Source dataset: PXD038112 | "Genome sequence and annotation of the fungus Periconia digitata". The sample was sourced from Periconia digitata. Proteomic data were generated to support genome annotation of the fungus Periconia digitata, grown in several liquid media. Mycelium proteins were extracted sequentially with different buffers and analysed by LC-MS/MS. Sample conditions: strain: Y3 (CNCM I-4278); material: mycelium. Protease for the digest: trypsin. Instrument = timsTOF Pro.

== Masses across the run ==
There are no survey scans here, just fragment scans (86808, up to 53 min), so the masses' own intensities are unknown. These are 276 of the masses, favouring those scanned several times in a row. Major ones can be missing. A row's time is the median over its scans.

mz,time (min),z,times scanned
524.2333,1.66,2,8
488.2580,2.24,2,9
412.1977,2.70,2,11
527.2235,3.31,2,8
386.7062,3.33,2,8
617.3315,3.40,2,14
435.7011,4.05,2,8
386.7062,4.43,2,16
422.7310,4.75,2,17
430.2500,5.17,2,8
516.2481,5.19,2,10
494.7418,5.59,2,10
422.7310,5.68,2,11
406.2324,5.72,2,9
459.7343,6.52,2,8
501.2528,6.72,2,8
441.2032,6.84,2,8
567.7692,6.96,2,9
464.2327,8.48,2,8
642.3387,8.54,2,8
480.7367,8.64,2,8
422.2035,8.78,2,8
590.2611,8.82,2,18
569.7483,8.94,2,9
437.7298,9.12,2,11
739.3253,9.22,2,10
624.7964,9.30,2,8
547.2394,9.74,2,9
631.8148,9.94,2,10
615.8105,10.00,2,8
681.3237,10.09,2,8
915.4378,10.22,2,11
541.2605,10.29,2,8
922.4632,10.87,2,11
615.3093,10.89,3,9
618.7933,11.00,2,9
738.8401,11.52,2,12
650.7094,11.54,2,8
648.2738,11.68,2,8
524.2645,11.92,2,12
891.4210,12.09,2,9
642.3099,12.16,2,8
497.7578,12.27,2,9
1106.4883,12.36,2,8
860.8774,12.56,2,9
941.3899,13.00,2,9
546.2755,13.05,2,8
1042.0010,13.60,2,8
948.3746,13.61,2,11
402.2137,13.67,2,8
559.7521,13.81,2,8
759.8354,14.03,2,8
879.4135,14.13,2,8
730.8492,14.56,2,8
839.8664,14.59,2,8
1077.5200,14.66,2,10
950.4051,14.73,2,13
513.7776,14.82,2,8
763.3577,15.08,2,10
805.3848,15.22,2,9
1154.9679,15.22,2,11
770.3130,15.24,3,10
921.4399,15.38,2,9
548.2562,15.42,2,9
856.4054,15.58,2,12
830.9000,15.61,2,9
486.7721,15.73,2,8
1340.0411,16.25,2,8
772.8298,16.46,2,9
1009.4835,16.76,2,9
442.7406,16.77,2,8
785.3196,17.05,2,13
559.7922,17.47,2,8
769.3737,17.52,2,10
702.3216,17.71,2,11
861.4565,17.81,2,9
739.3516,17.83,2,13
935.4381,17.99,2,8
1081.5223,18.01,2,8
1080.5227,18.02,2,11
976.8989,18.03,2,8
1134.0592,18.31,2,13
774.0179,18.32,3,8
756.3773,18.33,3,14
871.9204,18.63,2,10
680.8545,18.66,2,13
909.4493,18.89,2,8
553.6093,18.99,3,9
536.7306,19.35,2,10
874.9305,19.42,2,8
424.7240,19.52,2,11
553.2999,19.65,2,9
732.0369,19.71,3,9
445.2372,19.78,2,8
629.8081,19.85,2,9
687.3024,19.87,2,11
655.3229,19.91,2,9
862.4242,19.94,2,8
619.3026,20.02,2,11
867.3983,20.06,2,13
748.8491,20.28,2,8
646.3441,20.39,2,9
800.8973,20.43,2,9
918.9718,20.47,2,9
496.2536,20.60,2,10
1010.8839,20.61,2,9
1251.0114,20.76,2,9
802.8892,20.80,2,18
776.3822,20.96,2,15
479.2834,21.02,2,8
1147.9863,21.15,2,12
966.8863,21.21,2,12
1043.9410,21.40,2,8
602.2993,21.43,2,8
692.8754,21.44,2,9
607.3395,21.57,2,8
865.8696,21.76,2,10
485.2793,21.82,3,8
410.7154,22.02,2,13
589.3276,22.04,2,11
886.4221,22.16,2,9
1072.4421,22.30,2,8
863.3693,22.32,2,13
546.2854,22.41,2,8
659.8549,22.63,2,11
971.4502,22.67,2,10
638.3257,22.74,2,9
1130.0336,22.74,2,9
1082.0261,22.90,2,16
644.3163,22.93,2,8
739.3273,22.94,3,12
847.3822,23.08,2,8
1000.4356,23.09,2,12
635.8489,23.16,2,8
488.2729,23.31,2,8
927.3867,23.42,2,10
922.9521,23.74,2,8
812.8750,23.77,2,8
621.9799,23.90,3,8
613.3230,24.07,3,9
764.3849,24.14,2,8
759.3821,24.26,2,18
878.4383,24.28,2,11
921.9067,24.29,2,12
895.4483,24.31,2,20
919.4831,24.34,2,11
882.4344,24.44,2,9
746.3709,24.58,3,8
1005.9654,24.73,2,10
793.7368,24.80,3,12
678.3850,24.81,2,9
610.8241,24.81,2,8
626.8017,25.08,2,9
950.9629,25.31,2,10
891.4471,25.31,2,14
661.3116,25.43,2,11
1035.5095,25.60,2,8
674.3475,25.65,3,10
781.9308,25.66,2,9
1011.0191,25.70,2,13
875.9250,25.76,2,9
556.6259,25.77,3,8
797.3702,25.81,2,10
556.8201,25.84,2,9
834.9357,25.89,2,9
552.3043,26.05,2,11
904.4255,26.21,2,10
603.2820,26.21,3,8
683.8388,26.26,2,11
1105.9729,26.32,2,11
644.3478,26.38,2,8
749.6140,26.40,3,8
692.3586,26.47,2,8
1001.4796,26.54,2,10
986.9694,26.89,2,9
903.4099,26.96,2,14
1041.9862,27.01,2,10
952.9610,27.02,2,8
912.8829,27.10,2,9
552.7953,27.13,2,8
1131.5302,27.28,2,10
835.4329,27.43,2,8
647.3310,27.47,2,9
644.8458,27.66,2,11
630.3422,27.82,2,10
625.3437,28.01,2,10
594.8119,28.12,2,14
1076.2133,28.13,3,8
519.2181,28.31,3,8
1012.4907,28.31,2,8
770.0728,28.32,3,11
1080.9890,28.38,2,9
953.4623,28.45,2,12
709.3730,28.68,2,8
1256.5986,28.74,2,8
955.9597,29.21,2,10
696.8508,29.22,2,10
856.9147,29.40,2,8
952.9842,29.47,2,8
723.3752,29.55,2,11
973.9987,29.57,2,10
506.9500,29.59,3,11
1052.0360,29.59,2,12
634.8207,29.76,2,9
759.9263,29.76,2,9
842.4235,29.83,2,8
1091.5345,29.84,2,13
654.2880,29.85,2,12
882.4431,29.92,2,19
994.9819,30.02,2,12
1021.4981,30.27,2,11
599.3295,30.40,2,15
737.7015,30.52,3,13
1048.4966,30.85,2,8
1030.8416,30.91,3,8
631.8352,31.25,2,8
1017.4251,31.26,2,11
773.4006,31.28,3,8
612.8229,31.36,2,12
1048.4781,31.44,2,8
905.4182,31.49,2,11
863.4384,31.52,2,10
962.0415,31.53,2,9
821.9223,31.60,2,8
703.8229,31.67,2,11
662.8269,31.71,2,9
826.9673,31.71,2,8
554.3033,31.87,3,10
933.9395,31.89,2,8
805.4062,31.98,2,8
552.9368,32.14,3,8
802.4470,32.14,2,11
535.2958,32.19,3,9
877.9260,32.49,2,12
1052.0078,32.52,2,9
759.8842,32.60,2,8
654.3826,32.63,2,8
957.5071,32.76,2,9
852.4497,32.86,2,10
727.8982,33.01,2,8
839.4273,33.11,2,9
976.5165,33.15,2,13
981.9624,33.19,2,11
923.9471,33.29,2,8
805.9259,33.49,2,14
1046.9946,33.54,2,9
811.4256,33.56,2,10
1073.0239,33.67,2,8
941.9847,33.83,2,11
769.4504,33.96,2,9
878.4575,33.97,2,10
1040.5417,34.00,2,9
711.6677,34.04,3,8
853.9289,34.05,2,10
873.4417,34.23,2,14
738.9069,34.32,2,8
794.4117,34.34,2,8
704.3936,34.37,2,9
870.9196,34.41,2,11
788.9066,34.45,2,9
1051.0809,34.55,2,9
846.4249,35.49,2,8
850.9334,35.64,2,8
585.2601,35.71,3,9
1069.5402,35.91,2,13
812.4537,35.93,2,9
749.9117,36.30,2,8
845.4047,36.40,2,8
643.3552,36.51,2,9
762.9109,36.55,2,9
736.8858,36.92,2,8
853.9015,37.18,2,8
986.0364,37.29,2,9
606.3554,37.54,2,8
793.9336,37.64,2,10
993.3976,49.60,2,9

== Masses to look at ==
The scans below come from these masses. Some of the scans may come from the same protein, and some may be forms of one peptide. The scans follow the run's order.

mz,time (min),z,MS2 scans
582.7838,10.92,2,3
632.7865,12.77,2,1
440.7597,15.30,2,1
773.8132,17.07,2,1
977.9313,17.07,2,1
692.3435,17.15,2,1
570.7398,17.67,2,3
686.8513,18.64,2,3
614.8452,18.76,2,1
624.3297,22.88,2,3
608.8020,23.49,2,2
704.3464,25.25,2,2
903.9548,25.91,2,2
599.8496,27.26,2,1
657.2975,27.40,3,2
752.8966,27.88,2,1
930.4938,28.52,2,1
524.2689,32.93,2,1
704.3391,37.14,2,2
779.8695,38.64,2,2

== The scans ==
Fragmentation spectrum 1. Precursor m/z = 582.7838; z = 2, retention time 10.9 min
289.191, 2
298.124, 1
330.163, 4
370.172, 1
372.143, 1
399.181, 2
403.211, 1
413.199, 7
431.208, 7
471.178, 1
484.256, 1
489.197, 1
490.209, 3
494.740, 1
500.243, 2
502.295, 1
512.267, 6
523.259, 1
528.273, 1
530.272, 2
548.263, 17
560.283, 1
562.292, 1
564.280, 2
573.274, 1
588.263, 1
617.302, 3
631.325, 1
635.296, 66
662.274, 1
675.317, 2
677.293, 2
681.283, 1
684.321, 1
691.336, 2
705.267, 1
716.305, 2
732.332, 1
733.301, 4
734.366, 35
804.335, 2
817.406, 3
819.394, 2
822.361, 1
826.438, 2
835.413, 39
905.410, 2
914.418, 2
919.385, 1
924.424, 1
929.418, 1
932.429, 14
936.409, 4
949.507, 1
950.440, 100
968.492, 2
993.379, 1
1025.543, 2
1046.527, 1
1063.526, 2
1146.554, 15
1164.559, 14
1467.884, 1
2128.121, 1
Candidate: TLDTVSGSDAAK
Probability: 0.99
Close rivals: n/a
Source protein: Thioredoxin domain-containing protein (PDIGIT_LOCUS5226, A0A9W4U9N6)
Labelled peaks: 289.191: y3; 548.263: y6; 635.296: y7; 734.366: y8; 835.413: y9; 950.440: y10; 1063.526: y11; 330.163: b3; 431.208: b4; 530.272: b5; 617.302: b6; 817.406: y9-H2O; 932.429: y10-H2O; 523.259: y11-H2O²⁺; 413.199: b4-H2O; 512.267: b5-H2O; 929.418: b10-H2O

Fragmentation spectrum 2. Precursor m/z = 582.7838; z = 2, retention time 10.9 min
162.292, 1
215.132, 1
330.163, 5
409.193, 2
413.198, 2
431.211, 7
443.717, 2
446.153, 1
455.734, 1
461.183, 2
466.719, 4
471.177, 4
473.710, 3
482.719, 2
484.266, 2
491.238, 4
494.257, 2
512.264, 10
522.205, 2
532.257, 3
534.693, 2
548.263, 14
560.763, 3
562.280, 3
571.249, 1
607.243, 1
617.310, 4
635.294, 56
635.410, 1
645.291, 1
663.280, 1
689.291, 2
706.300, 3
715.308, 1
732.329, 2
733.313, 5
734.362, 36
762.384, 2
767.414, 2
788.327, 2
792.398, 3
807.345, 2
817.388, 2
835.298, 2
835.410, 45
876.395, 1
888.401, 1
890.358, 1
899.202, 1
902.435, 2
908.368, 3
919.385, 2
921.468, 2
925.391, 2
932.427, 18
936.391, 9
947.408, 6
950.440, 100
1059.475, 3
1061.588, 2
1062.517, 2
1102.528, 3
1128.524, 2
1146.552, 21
Same precursor as scan 1 and at about the same time. Shared peaks include scan 1's b3, b4, b6, y6, y7, y8, y9 and y10.
Candidate: TLDTVSGSDAAK
Probability: 0.99
Close rivals: n/a
Source protein: Thioredoxin domain-containing protein (PDIGIT_LOCUS5226, A0A9W4U9N6)
Labelled peaks: 491.238: y5; 548.263: y6; 635.294: y7; 734.362: y8; 835.410: y9; 950.440: y10; 532.257: y11²⁺; 330.163: b3; 431.211: b4; 617.310: b6; 876.395: b9; 932.427: y10-H2O; 466.719: y10-H2O²⁺; 413.198: b4-H2O; 512.264: b5-H2O

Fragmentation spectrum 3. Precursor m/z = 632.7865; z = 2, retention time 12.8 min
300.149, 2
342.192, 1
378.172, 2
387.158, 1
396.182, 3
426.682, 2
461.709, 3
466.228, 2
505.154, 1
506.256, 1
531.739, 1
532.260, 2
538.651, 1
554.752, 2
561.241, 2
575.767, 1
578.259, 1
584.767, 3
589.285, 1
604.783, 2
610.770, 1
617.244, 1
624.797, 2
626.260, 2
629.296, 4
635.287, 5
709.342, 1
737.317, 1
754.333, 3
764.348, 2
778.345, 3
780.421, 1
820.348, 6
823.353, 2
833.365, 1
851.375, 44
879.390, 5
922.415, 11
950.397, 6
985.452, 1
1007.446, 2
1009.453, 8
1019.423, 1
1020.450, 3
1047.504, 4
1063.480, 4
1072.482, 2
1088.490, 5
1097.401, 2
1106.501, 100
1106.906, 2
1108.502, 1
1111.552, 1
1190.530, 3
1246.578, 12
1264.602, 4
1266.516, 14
Candidate: GTPSAPQC[+57.0215]GFSR
Probability: 0.99
Close rivals: n/a
Source protein: Thioredoxin domain-containing protein (PDIGIT_LOCUS5226, A0A9W4U9N6)
Labelled peaks: 626.260: y5; 754.333: y6; 851.375: y7; 922.415: y8; 461.709: y8²⁺; 1009.453: y9; 1106.501: y10; 737.317: y6-NH3; 833.365: y7-H2O; 1088.490: y10-H2O; 1190.530: y11-NH3; 396.182: b5-H2O

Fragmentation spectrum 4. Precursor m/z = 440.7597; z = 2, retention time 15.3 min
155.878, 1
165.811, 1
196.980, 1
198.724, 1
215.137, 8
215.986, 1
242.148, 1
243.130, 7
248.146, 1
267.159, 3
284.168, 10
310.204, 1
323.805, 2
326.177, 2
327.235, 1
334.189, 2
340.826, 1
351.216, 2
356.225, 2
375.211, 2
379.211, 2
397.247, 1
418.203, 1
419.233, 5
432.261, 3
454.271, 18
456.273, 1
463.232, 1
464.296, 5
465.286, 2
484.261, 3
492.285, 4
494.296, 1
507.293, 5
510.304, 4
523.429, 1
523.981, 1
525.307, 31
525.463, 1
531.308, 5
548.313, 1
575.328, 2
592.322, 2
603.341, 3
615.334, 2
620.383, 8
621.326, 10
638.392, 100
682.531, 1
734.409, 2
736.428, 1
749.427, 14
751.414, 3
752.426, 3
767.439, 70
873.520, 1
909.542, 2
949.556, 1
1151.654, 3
Candidate: LELGVPPR
Probability: 0.35
Close rivals: n/a
Source protein: ADP-ribosylation factor GTPase-activating protein (PDIGIT_LOCUS14810, A0A9W4USY4), if the peptide is right
Labelled peaks: 525.307: y5; 638.392: y6; 767.439: y7; 243.130: b2; 356.225: b3; 749.427: y7-H2O; 375.211: y7-H2O²⁺; 494.296: b5-H2O; 215.137: a2; 432.261: prec-NH3²⁺

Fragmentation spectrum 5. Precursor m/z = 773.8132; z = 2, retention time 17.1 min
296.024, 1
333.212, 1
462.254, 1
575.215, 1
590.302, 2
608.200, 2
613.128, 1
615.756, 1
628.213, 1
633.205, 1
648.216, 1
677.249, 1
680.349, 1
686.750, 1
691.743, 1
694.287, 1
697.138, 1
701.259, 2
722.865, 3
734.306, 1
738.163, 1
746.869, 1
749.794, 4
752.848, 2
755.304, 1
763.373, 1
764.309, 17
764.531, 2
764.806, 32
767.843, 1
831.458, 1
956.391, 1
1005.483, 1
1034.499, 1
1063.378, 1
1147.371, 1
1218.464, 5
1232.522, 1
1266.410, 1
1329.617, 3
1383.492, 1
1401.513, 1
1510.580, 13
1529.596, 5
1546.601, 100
Candidate: none found

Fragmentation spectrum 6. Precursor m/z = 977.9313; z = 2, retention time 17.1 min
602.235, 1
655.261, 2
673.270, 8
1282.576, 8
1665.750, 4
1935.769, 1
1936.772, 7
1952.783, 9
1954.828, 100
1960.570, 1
Candidate: SSDPNTAPEFSGAETETSK
Probability: 0.60
Close rivals: n/a
Source protein: Thioredoxin domain-containing protein (PDIGIT_LOCUS5226, A0A9W4U9N6), if the peptide is right
Labelled peaks: 1282.576: y12; 1665.750: y16; 602.235: b6; 673.270: b7; 655.261: b7-H2O

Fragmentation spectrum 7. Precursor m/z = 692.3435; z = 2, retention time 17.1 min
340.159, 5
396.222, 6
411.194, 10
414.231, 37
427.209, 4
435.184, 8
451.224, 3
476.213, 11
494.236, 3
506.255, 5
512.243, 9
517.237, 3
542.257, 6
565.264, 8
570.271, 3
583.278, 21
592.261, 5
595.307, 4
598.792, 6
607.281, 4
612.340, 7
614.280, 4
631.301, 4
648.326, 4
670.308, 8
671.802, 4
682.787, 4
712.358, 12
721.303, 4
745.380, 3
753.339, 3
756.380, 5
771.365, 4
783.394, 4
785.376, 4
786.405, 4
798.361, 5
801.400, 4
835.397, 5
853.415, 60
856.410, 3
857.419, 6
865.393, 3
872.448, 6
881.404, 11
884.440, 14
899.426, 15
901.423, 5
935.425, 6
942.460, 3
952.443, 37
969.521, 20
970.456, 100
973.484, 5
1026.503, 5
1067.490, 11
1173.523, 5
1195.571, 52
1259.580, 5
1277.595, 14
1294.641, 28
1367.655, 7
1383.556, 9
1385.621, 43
Candidate: GGPGAATASTQAPQVA
Probability: 0.99
Close rivals: n/a
Source protein: Thioredoxin domain-containing protein (PDIGIT_LOCUS5226, A0A9W4U9N6)
Labelled peaks: 414.231: y4; 801.400: y8; 872.448: y9; 973.484: y10; 340.159: b5; 411.194: b6; 512.243: b7; 583.278: b8; 670.308: b9; 771.365: b10; 899.426: b11; 970.456: b12; 1067.490: b13; 1195.571: b14; 1294.641: b15; 396.222: y4-H2O; 783.394: y8-H2O; 1026.503: y11-H2O; 494.236: b7-H2O; 565.264: b8-H2O; 753.339: b10-H2O; 881.404: b11-H2O; 952.443: b12-H2O; 1277.595: b15-NH3; 942.460: a12

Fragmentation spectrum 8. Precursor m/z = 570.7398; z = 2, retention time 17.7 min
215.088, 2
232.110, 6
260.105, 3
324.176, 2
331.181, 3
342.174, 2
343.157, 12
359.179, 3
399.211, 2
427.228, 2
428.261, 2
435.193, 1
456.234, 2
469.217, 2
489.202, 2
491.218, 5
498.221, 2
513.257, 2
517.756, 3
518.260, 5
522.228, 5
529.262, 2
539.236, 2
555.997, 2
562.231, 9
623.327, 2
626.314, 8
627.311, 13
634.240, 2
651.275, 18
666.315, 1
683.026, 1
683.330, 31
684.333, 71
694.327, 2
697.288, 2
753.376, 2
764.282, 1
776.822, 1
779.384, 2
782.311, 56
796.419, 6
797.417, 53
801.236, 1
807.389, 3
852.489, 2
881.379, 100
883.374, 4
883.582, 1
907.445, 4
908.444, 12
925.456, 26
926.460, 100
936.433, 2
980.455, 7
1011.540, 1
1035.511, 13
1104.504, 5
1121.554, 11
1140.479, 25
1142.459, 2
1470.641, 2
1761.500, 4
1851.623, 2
Candidate: not identified

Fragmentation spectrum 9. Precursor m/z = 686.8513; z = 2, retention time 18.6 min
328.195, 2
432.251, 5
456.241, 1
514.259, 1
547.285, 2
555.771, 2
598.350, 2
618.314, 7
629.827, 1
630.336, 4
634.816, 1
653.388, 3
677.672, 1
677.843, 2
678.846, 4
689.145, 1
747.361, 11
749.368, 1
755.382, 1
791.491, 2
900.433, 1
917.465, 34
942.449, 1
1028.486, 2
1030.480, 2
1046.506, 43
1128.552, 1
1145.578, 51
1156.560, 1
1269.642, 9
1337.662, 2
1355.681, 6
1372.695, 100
Candidate: NLVEGLEADEKR
Probability: 0.99
Close rivals: n/a
Source protein: fumarate hydratase (PDIGIT_LOCUS1546, A0A9W4U513)
Labelled peaks: 432.251: y3; 547.285: y4; 618.314: y5; 747.361: y6; 917.465: y8; 1046.506: y9; 1145.578: y10; 629.827: y11²⁺; 456.241: b4; 755.382: b7; 900.433: y8-NH3; 1028.486: y9-H2O; 1128.552: y10-NH3; 677.843: prec-H2O²⁺; 1372.695: prec

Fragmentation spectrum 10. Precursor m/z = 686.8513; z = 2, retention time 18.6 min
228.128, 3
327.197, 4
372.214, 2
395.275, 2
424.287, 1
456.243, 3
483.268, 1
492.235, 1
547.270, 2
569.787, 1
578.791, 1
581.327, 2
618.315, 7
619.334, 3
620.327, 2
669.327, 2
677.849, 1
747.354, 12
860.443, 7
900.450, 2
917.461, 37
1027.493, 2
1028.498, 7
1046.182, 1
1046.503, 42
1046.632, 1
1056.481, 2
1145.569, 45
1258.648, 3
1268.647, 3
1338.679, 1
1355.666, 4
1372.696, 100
Same precursor as scan 9 and at about the same time. The peaks in common include scan 9's b4, y5, y6, y8, y9 and y10.
Candidate: NLVEGLEADEKR
Probability: 0.99
Close rivals: n/a
Source protein: fumarate hydratase (PDIGIT_LOCUS1546, A0A9W4U513)
Labelled peaks: 547.270: y4; 618.315: y5; 747.354: y6; 860.443: y7; 917.461: y8; 1046.503: y9; 1145.569: y10; 1258.648: y11; 228.128: b2; 327.197: b3; 456.243: b4; 900.450: y8-NH3; 1028.498: y9-H2O; 677.849: prec-H2O²⁺; 1372.696: prec

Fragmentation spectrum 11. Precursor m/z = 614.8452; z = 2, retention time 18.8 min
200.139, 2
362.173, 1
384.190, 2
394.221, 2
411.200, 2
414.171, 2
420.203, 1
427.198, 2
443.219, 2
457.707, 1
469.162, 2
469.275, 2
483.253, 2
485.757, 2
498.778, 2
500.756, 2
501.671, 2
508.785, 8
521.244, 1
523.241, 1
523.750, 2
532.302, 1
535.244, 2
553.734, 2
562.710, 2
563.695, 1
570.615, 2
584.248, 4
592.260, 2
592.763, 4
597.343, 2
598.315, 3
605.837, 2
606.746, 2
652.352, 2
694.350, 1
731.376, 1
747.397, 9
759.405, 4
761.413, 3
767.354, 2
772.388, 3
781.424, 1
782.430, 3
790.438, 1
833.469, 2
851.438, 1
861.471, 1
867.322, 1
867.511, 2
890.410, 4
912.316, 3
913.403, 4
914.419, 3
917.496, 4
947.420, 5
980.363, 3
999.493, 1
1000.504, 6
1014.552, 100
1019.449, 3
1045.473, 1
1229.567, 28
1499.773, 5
Candidate: no peptide assigned

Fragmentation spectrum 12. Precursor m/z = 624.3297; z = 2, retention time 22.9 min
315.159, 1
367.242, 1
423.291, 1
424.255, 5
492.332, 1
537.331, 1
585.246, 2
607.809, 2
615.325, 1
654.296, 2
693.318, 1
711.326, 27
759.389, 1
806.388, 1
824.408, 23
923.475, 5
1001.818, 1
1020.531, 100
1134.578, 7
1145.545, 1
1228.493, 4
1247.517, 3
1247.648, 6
Candidate: LNPVIGYDAASK
Probability: 0.90
Close rivals: n/a
Source protein: fumarate hydratase (PDIGIT_LOCUS1546, A0A9W4U513)
Labelled peaks: 654.296: y6; 711.326: y7; 824.408: y8; 923.475: y9; 1020.531: y10; 1134.578: y11; 424.255: b4; 537.331: b5; 693.318: y7-H2O; 806.388: y8-H2O; 615.325: prec-H2O²⁺; 1247.648: prec

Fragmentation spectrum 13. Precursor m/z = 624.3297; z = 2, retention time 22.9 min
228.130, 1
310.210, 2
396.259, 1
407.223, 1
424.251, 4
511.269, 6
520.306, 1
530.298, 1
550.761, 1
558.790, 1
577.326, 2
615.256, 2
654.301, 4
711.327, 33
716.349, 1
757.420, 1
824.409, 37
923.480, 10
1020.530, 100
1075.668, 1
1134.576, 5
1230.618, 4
Same precursor as scan 12 and at about the same time. Recurring here: that scan's b4, y6, y7, y8, y9, y10 and y11.
Candidate: LNPVIGYDAASK
Probability: 0.99
Close rivals: n/a
Source protein: fumarate hydratase (PDIGIT_LOCUS1546, A0A9W4U513)
Labelled peaks: 654.301: y6; 711.327: y7; 824.409: y8; 923.480: y9; 1020.530: y10; 1134.576: y11; 228.130: b2; 424.251: b4; 757.420: b7; 558.790: y11-H2O²⁺; 407.223: b4-NH3; 520.306: b5-NH3; 577.326: b6-NH3; 396.259: a4; 310.210: PVI internal; 530.298: PVIGY internal

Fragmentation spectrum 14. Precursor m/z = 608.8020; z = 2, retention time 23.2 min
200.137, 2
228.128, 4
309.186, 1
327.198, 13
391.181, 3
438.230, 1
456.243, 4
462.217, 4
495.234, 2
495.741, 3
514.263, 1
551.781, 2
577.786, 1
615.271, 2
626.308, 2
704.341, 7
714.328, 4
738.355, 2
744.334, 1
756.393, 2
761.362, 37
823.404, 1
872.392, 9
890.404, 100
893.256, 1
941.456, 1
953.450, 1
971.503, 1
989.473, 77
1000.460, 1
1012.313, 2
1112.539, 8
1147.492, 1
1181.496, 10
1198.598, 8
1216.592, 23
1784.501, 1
Against scan 9, this peptide measures about 156.10 Da lighter. The peaks in common include that scan's b4. Shifted by that mass: scan 9's y4 to 391.181 (y3 here), y5 to 462.217 (y4 here), y8 to 761.362 (y7 here), y9 to 890.404 (y8 here), y10 to 989.473 (y9 here).
Candidate: NLVEGLEADEK
Probability: 0.99
Close rivals: n/a
Source protein: fumarate hydratase (PDIGIT_LOCUS1546, A0A9W4U513)
Labelled peaks: 391.181: y3; 462.217: y4; 704.341: y6; 761.362: y7; 890.404: y8; 989.473: y9; 495.234: y9²⁺; 551.781: y10²⁺; 327.198: b3; 456.243: b4; 941.456: b9; 744.334: y7-NH3; 872.392: y8-H2O; 309.186: b3-H2O; 438.230: b4-H2O; 738.355: b7-NH3; 200.137: a2; 1216.592: prec

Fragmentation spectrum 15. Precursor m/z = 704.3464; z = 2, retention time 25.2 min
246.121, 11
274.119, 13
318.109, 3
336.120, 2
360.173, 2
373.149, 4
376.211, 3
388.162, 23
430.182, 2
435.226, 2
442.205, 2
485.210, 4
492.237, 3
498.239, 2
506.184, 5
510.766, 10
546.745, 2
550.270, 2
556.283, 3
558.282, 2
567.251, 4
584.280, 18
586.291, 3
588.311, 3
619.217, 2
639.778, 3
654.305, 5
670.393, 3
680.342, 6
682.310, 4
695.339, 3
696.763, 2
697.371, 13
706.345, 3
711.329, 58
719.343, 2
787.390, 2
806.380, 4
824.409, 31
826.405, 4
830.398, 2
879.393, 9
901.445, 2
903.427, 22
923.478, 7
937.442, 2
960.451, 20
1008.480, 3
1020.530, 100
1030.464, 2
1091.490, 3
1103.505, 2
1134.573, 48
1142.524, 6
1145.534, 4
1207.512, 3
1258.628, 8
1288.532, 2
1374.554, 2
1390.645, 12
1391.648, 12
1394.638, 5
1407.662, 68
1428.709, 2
Compared with scan 12, the neutral mass is about 160.03 Da heavier. The peaks in common include that scan's y6, y7, y8, y9, y10 and y11. Moved by the same mass: that scan's b4 to 584.280 (b5 here), b5 to 697.371 (b6 here).
Candidate: C[+57.0215]LNPVIGYDAASK
Probability: 0.99
Close rivals: n/a
Source protein: fumarate hydratase (PDIGIT_LOCUS1546, A0A9W4U513)
Labelled peaks: 376.211: y4; 654.305: y6; 711.329: y7; 824.409: y8; 923.478: y9; 1020.530: y10; 510.766: y10²⁺; 1134.573: y11; 274.119: b2; 388.162: b3; 485.210: b4; 584.280: b5; 697.371: b6; 1103.505: b10; 567.251: b5-NH3; 680.342: b6-NH3; 246.121: a2; 360.173: a3; 556.283: a5; 695.339: prec-H2O²⁺

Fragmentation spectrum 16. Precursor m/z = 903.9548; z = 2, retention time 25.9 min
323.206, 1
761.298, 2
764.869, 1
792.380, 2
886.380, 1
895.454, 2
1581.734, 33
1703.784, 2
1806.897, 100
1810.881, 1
Candidate: unassigned

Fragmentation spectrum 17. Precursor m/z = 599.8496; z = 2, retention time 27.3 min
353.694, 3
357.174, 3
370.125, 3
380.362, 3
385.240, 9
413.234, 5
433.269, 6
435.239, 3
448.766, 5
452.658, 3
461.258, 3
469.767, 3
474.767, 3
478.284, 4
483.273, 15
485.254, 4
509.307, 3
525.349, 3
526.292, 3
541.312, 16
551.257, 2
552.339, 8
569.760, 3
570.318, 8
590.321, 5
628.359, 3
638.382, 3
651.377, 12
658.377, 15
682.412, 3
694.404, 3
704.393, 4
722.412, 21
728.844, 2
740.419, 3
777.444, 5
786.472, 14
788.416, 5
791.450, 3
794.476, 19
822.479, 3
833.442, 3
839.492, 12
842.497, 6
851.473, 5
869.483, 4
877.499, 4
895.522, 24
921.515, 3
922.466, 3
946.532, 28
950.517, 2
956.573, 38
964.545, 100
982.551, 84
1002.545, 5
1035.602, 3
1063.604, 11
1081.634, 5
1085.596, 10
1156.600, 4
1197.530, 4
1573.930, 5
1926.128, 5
Candidate: LEGIKPGVTSVV
Probability: 0.99
Close rivals: n/a
Source protein: Uncharacterized protein (PDIGIT_LOCUS5154, A0A9W4XKQ9)
Labelled peaks: 658.377: y7; 786.472: y8; 956.573: y10; 413.234: b4; 638.382: b6; 794.476: b8; 895.522: b9; 982.551: b10; 1081.634: b11; 541.312: b11²⁺; 777.444: b8-NH3; 877.499: b9-H2O; 964.545: b10-H2O; 483.273: b10-NH3²⁺; 1063.604: b11-H2O; 385.240: a4

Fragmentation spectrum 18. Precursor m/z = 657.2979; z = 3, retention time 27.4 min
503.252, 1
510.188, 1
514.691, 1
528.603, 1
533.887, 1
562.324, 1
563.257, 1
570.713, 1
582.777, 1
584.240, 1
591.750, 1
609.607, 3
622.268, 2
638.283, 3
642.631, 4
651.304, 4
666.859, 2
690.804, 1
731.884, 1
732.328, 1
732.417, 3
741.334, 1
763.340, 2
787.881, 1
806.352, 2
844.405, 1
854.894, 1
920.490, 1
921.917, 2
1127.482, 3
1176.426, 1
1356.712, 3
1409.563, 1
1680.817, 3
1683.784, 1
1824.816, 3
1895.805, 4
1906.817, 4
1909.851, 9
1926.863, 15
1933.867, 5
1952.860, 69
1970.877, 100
Candidate: no peptide assigned

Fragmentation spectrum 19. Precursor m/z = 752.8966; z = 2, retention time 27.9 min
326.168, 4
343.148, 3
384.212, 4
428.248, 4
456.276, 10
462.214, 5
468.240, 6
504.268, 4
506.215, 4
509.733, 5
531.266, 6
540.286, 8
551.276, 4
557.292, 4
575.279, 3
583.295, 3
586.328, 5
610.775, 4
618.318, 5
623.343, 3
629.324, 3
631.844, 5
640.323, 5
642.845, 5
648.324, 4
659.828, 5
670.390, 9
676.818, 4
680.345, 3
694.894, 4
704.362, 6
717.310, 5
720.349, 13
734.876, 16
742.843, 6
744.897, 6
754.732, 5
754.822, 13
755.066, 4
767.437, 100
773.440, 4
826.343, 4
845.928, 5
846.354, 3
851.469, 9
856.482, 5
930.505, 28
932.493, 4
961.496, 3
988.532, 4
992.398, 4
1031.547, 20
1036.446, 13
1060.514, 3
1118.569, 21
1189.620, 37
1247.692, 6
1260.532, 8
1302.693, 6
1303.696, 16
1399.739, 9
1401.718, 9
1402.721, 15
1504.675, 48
Candidate: TTLASTYPVDAPIR
Probability: 0.99
Close rivals: n/a
Source protein: Thioredoxin domain-containing protein (PDIGIT_LOCUS5226, A0A9W4U9N6)
Labelled peaks: 670.390: y6; 767.437: y7; 930.505: y8; 1031.547: y9; 1118.569: y10; 1189.620: y11; 1302.693: y12; 551.276: y10-NH3²⁺; 642.845: y12-H2O²⁺; 557.292: b6-H2O; 720.349: b7-H2O

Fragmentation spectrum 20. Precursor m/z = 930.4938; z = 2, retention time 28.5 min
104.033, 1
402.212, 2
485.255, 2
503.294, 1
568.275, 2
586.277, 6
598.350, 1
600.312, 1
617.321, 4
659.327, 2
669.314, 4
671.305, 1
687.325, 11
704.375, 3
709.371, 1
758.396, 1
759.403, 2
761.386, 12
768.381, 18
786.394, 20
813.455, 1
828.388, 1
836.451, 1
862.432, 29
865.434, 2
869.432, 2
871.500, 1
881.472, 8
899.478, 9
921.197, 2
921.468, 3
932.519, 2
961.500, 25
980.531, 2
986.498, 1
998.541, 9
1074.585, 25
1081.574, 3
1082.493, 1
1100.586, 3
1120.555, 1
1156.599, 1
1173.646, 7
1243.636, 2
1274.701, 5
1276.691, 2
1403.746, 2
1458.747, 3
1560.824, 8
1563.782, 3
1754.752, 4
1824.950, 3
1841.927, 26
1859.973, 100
Candidate: ADLTGQTVIVTGSNTGLGR
Probability: 0.99
Close rivals: n/a
Source protein: Uncharacterized protein (PDIGIT_LOCUS5154, A0A9W4XKQ9)
Labelled peaks: 503.294: y5; 704.375: y7; 761.386: y8; 862.432: y9; 961.500: y10; 1074.585: y11; 1173.646: y12; 1274.701: y13; 1560.824: y16; 586.277: b6; 687.325: b7; 786.394: b8; 899.478: b9; 998.541: b10; 1156.599: b12; 1243.636: b13; 1458.747: b15; 600.312: y6-NH3; 568.275: b6-H2O; 669.314: b7-H2O; 768.381: b8-H2O; 881.472: b9-H2O; 980.531: b10-H2O; 1081.574: b11-H2O; 659.327: a7; 758.396: a8; 1859.973: prec

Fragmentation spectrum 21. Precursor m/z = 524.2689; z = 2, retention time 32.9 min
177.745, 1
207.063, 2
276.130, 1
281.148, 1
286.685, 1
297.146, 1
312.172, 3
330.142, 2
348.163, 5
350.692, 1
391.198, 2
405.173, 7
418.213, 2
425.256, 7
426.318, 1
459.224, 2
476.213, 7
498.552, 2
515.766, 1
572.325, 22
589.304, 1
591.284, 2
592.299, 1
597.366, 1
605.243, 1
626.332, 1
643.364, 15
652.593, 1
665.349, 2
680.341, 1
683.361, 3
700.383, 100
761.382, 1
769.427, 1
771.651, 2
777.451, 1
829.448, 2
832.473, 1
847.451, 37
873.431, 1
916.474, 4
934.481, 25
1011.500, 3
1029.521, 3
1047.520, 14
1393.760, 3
Candidate: [+42.0106]-ASFGAFLHR
Probability: 0.99
Close rivals: n/a
Source protein: Uncharacterized protein (PDIGIT_LOCUS5154, A0A9W4XKQ9)
Labelled peaks: 312.172: y2; 425.256: y3; 572.325: y4; 643.364: y5; 700.383: y6; 350.692: y6²⁺; 847.451: y7; 934.481: y8; 405.173: b4; 476.213: b5; 873.431: b8; 626.332: y5-NH3; 683.361: y6-NH3; 916.474: y8-H2O; 459.224: y8-NH3²⁺; 330.142: b3-H2O; 515.766: prec-NH3²⁺; 276.130: FGA internal

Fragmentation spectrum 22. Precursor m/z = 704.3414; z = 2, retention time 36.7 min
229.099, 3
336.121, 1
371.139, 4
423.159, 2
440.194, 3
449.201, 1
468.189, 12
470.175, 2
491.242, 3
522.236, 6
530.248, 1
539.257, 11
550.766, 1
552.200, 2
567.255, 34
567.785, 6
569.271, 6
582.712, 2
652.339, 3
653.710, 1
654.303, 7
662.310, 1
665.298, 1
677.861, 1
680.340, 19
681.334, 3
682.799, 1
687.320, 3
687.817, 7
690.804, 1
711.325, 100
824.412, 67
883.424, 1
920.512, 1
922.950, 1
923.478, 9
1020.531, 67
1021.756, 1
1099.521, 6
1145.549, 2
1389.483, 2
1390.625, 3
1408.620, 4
The same precursor as scan 15, but 12 min later. Recurring here: that scan's y6, y7, y8, y9 and y10.
Candidate: C[+57.0215]LNPVIGYDAASK
Probability: 0.99
Close rivals: n/a
Source protein: fumarate hydratase (PDIGIT_LOCUS1546, A0A9W4U513)
Labelled peaks: 491.242: y5; 654.303: y6; 711.325: y7; 824.412: y8; 923.478: y9; 1020.531: y10; 567.785: y11²⁺; 371.139: b3-NH3; 468.189: b4-NH3; 567.255: b5-NH3; 680.340: b6-NH3; 449.201: IGYD internal

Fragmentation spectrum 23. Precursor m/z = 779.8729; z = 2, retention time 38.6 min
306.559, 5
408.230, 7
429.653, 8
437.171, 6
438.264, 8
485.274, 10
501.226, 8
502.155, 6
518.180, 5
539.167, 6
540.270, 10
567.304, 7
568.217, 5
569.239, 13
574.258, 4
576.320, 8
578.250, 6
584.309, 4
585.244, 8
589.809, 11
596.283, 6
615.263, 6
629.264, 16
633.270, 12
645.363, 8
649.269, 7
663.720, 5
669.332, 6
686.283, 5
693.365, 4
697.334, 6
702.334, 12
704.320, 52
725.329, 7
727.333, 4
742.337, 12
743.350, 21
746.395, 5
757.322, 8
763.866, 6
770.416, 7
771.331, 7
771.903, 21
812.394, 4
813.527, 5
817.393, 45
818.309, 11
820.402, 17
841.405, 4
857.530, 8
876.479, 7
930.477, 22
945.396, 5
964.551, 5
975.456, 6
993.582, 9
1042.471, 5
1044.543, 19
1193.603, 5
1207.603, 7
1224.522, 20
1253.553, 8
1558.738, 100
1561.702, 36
Candidate: YGFFNILADDEVR
Probability: 0.90
Close rivals: n/a
Source protein: Thioredoxin domain-containing protein (PDIGIT_LOCUS5226, A0A9W4U9N6)
Labelled peaks: 633.270: y5; 704.320: y6; 817.393: y7; 930.477: y8; 629.264: b5; 742.337: b6; 501.226: y4-NH3; 615.263: y5-H2O; 725.329: b6-NH3; 1558.738: prec

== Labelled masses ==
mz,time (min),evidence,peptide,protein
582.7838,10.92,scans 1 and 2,TLDTVSGSDAAK,Thioredoxin domain-containing protein (A0A9W4U9N6)
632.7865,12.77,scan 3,GTPSAPQC[+57.0215]GFSR,Thioredoxin domain-containing protein (A0A9W4U9N6)
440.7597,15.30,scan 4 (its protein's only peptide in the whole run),LELGVPPR (only a guess),"ADP-ribosylation factor GTPase-activating protein (A0A9W4USY4), if the peptide is right (rests on one peptide)"
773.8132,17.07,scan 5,no label,-
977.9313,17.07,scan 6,SSDPNTAPEFSGAETETSK (uncertain),"Thioredoxin domain-containing protein (A0A9W4U9N6), if the peptide is right"
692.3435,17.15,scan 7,GGPGAATASTQAPQVA,Thioredoxin domain-containing protein (A0A9W4U9N6)
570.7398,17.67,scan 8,no label,-
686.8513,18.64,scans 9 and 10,NLVEGLEADEKR,fumarate hydratase (A0A9W4U513)
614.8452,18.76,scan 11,no label,-
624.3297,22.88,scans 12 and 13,LNPVIGYDAASK,fumarate hydratase (A0A9W4U513)
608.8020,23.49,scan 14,NLVEGLEADEK,fumarate hydratase (A0A9W4U513)
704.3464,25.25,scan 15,C[+57.0215]LNPVIGYDAASK,fumarate hydratase (A0A9W4U513)
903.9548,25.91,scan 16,no label,-
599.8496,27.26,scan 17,LEGIKPGVTSVV,Uncharacterized protein (A0A9W4XKQ9)
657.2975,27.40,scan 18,no label,-
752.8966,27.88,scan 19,TTLASTYPVDAPIR,Thioredoxin domain-containing protein (A0A9W4U9N6)
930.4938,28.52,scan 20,ADLTGQTVIVTGSNTGLGR,Uncharacterized protein (A0A9W4XKQ9)
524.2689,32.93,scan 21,[+42.0106]-ASFGAFLHR,Uncharacterized protein (A0A9W4XKQ9)
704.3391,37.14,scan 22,C[+57.0215]LNPVIGYDAASK,fumarate hydratase (A0A9W4U513)
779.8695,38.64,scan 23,YGFFNILADDEVR,Thioredoxin domain-containing protein (A0A9W4U9N6)

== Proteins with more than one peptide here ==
- Scans 1, 2, 3, 7, 19 and 23: 5 peptides of Thioredoxin domain-containing protein (PDIGIT_LOCUS5226, A0A9W4U9N6). These scans cover residues 46-59, 91-102, 188-199, 212-224 and 272-287 of its 287 residues. Scan 6 may belong here too.
- Scans 9, 10, 12, 13, 14, 15 and 22: 4 peptides of fumarate hydratase (PDIGIT_LOCUS1546, A0A9W4U513). These scans cover residues 463-474 and 488-500 of its 543 residues.
- Scans 17, 20 and 21: 3 peptides of Uncharacterized protein (PDIGIT_LOCUS5154, A0A9W4XKQ9). These scans cover residues 2-10, 21-39 and 317-328 of its 328 residues.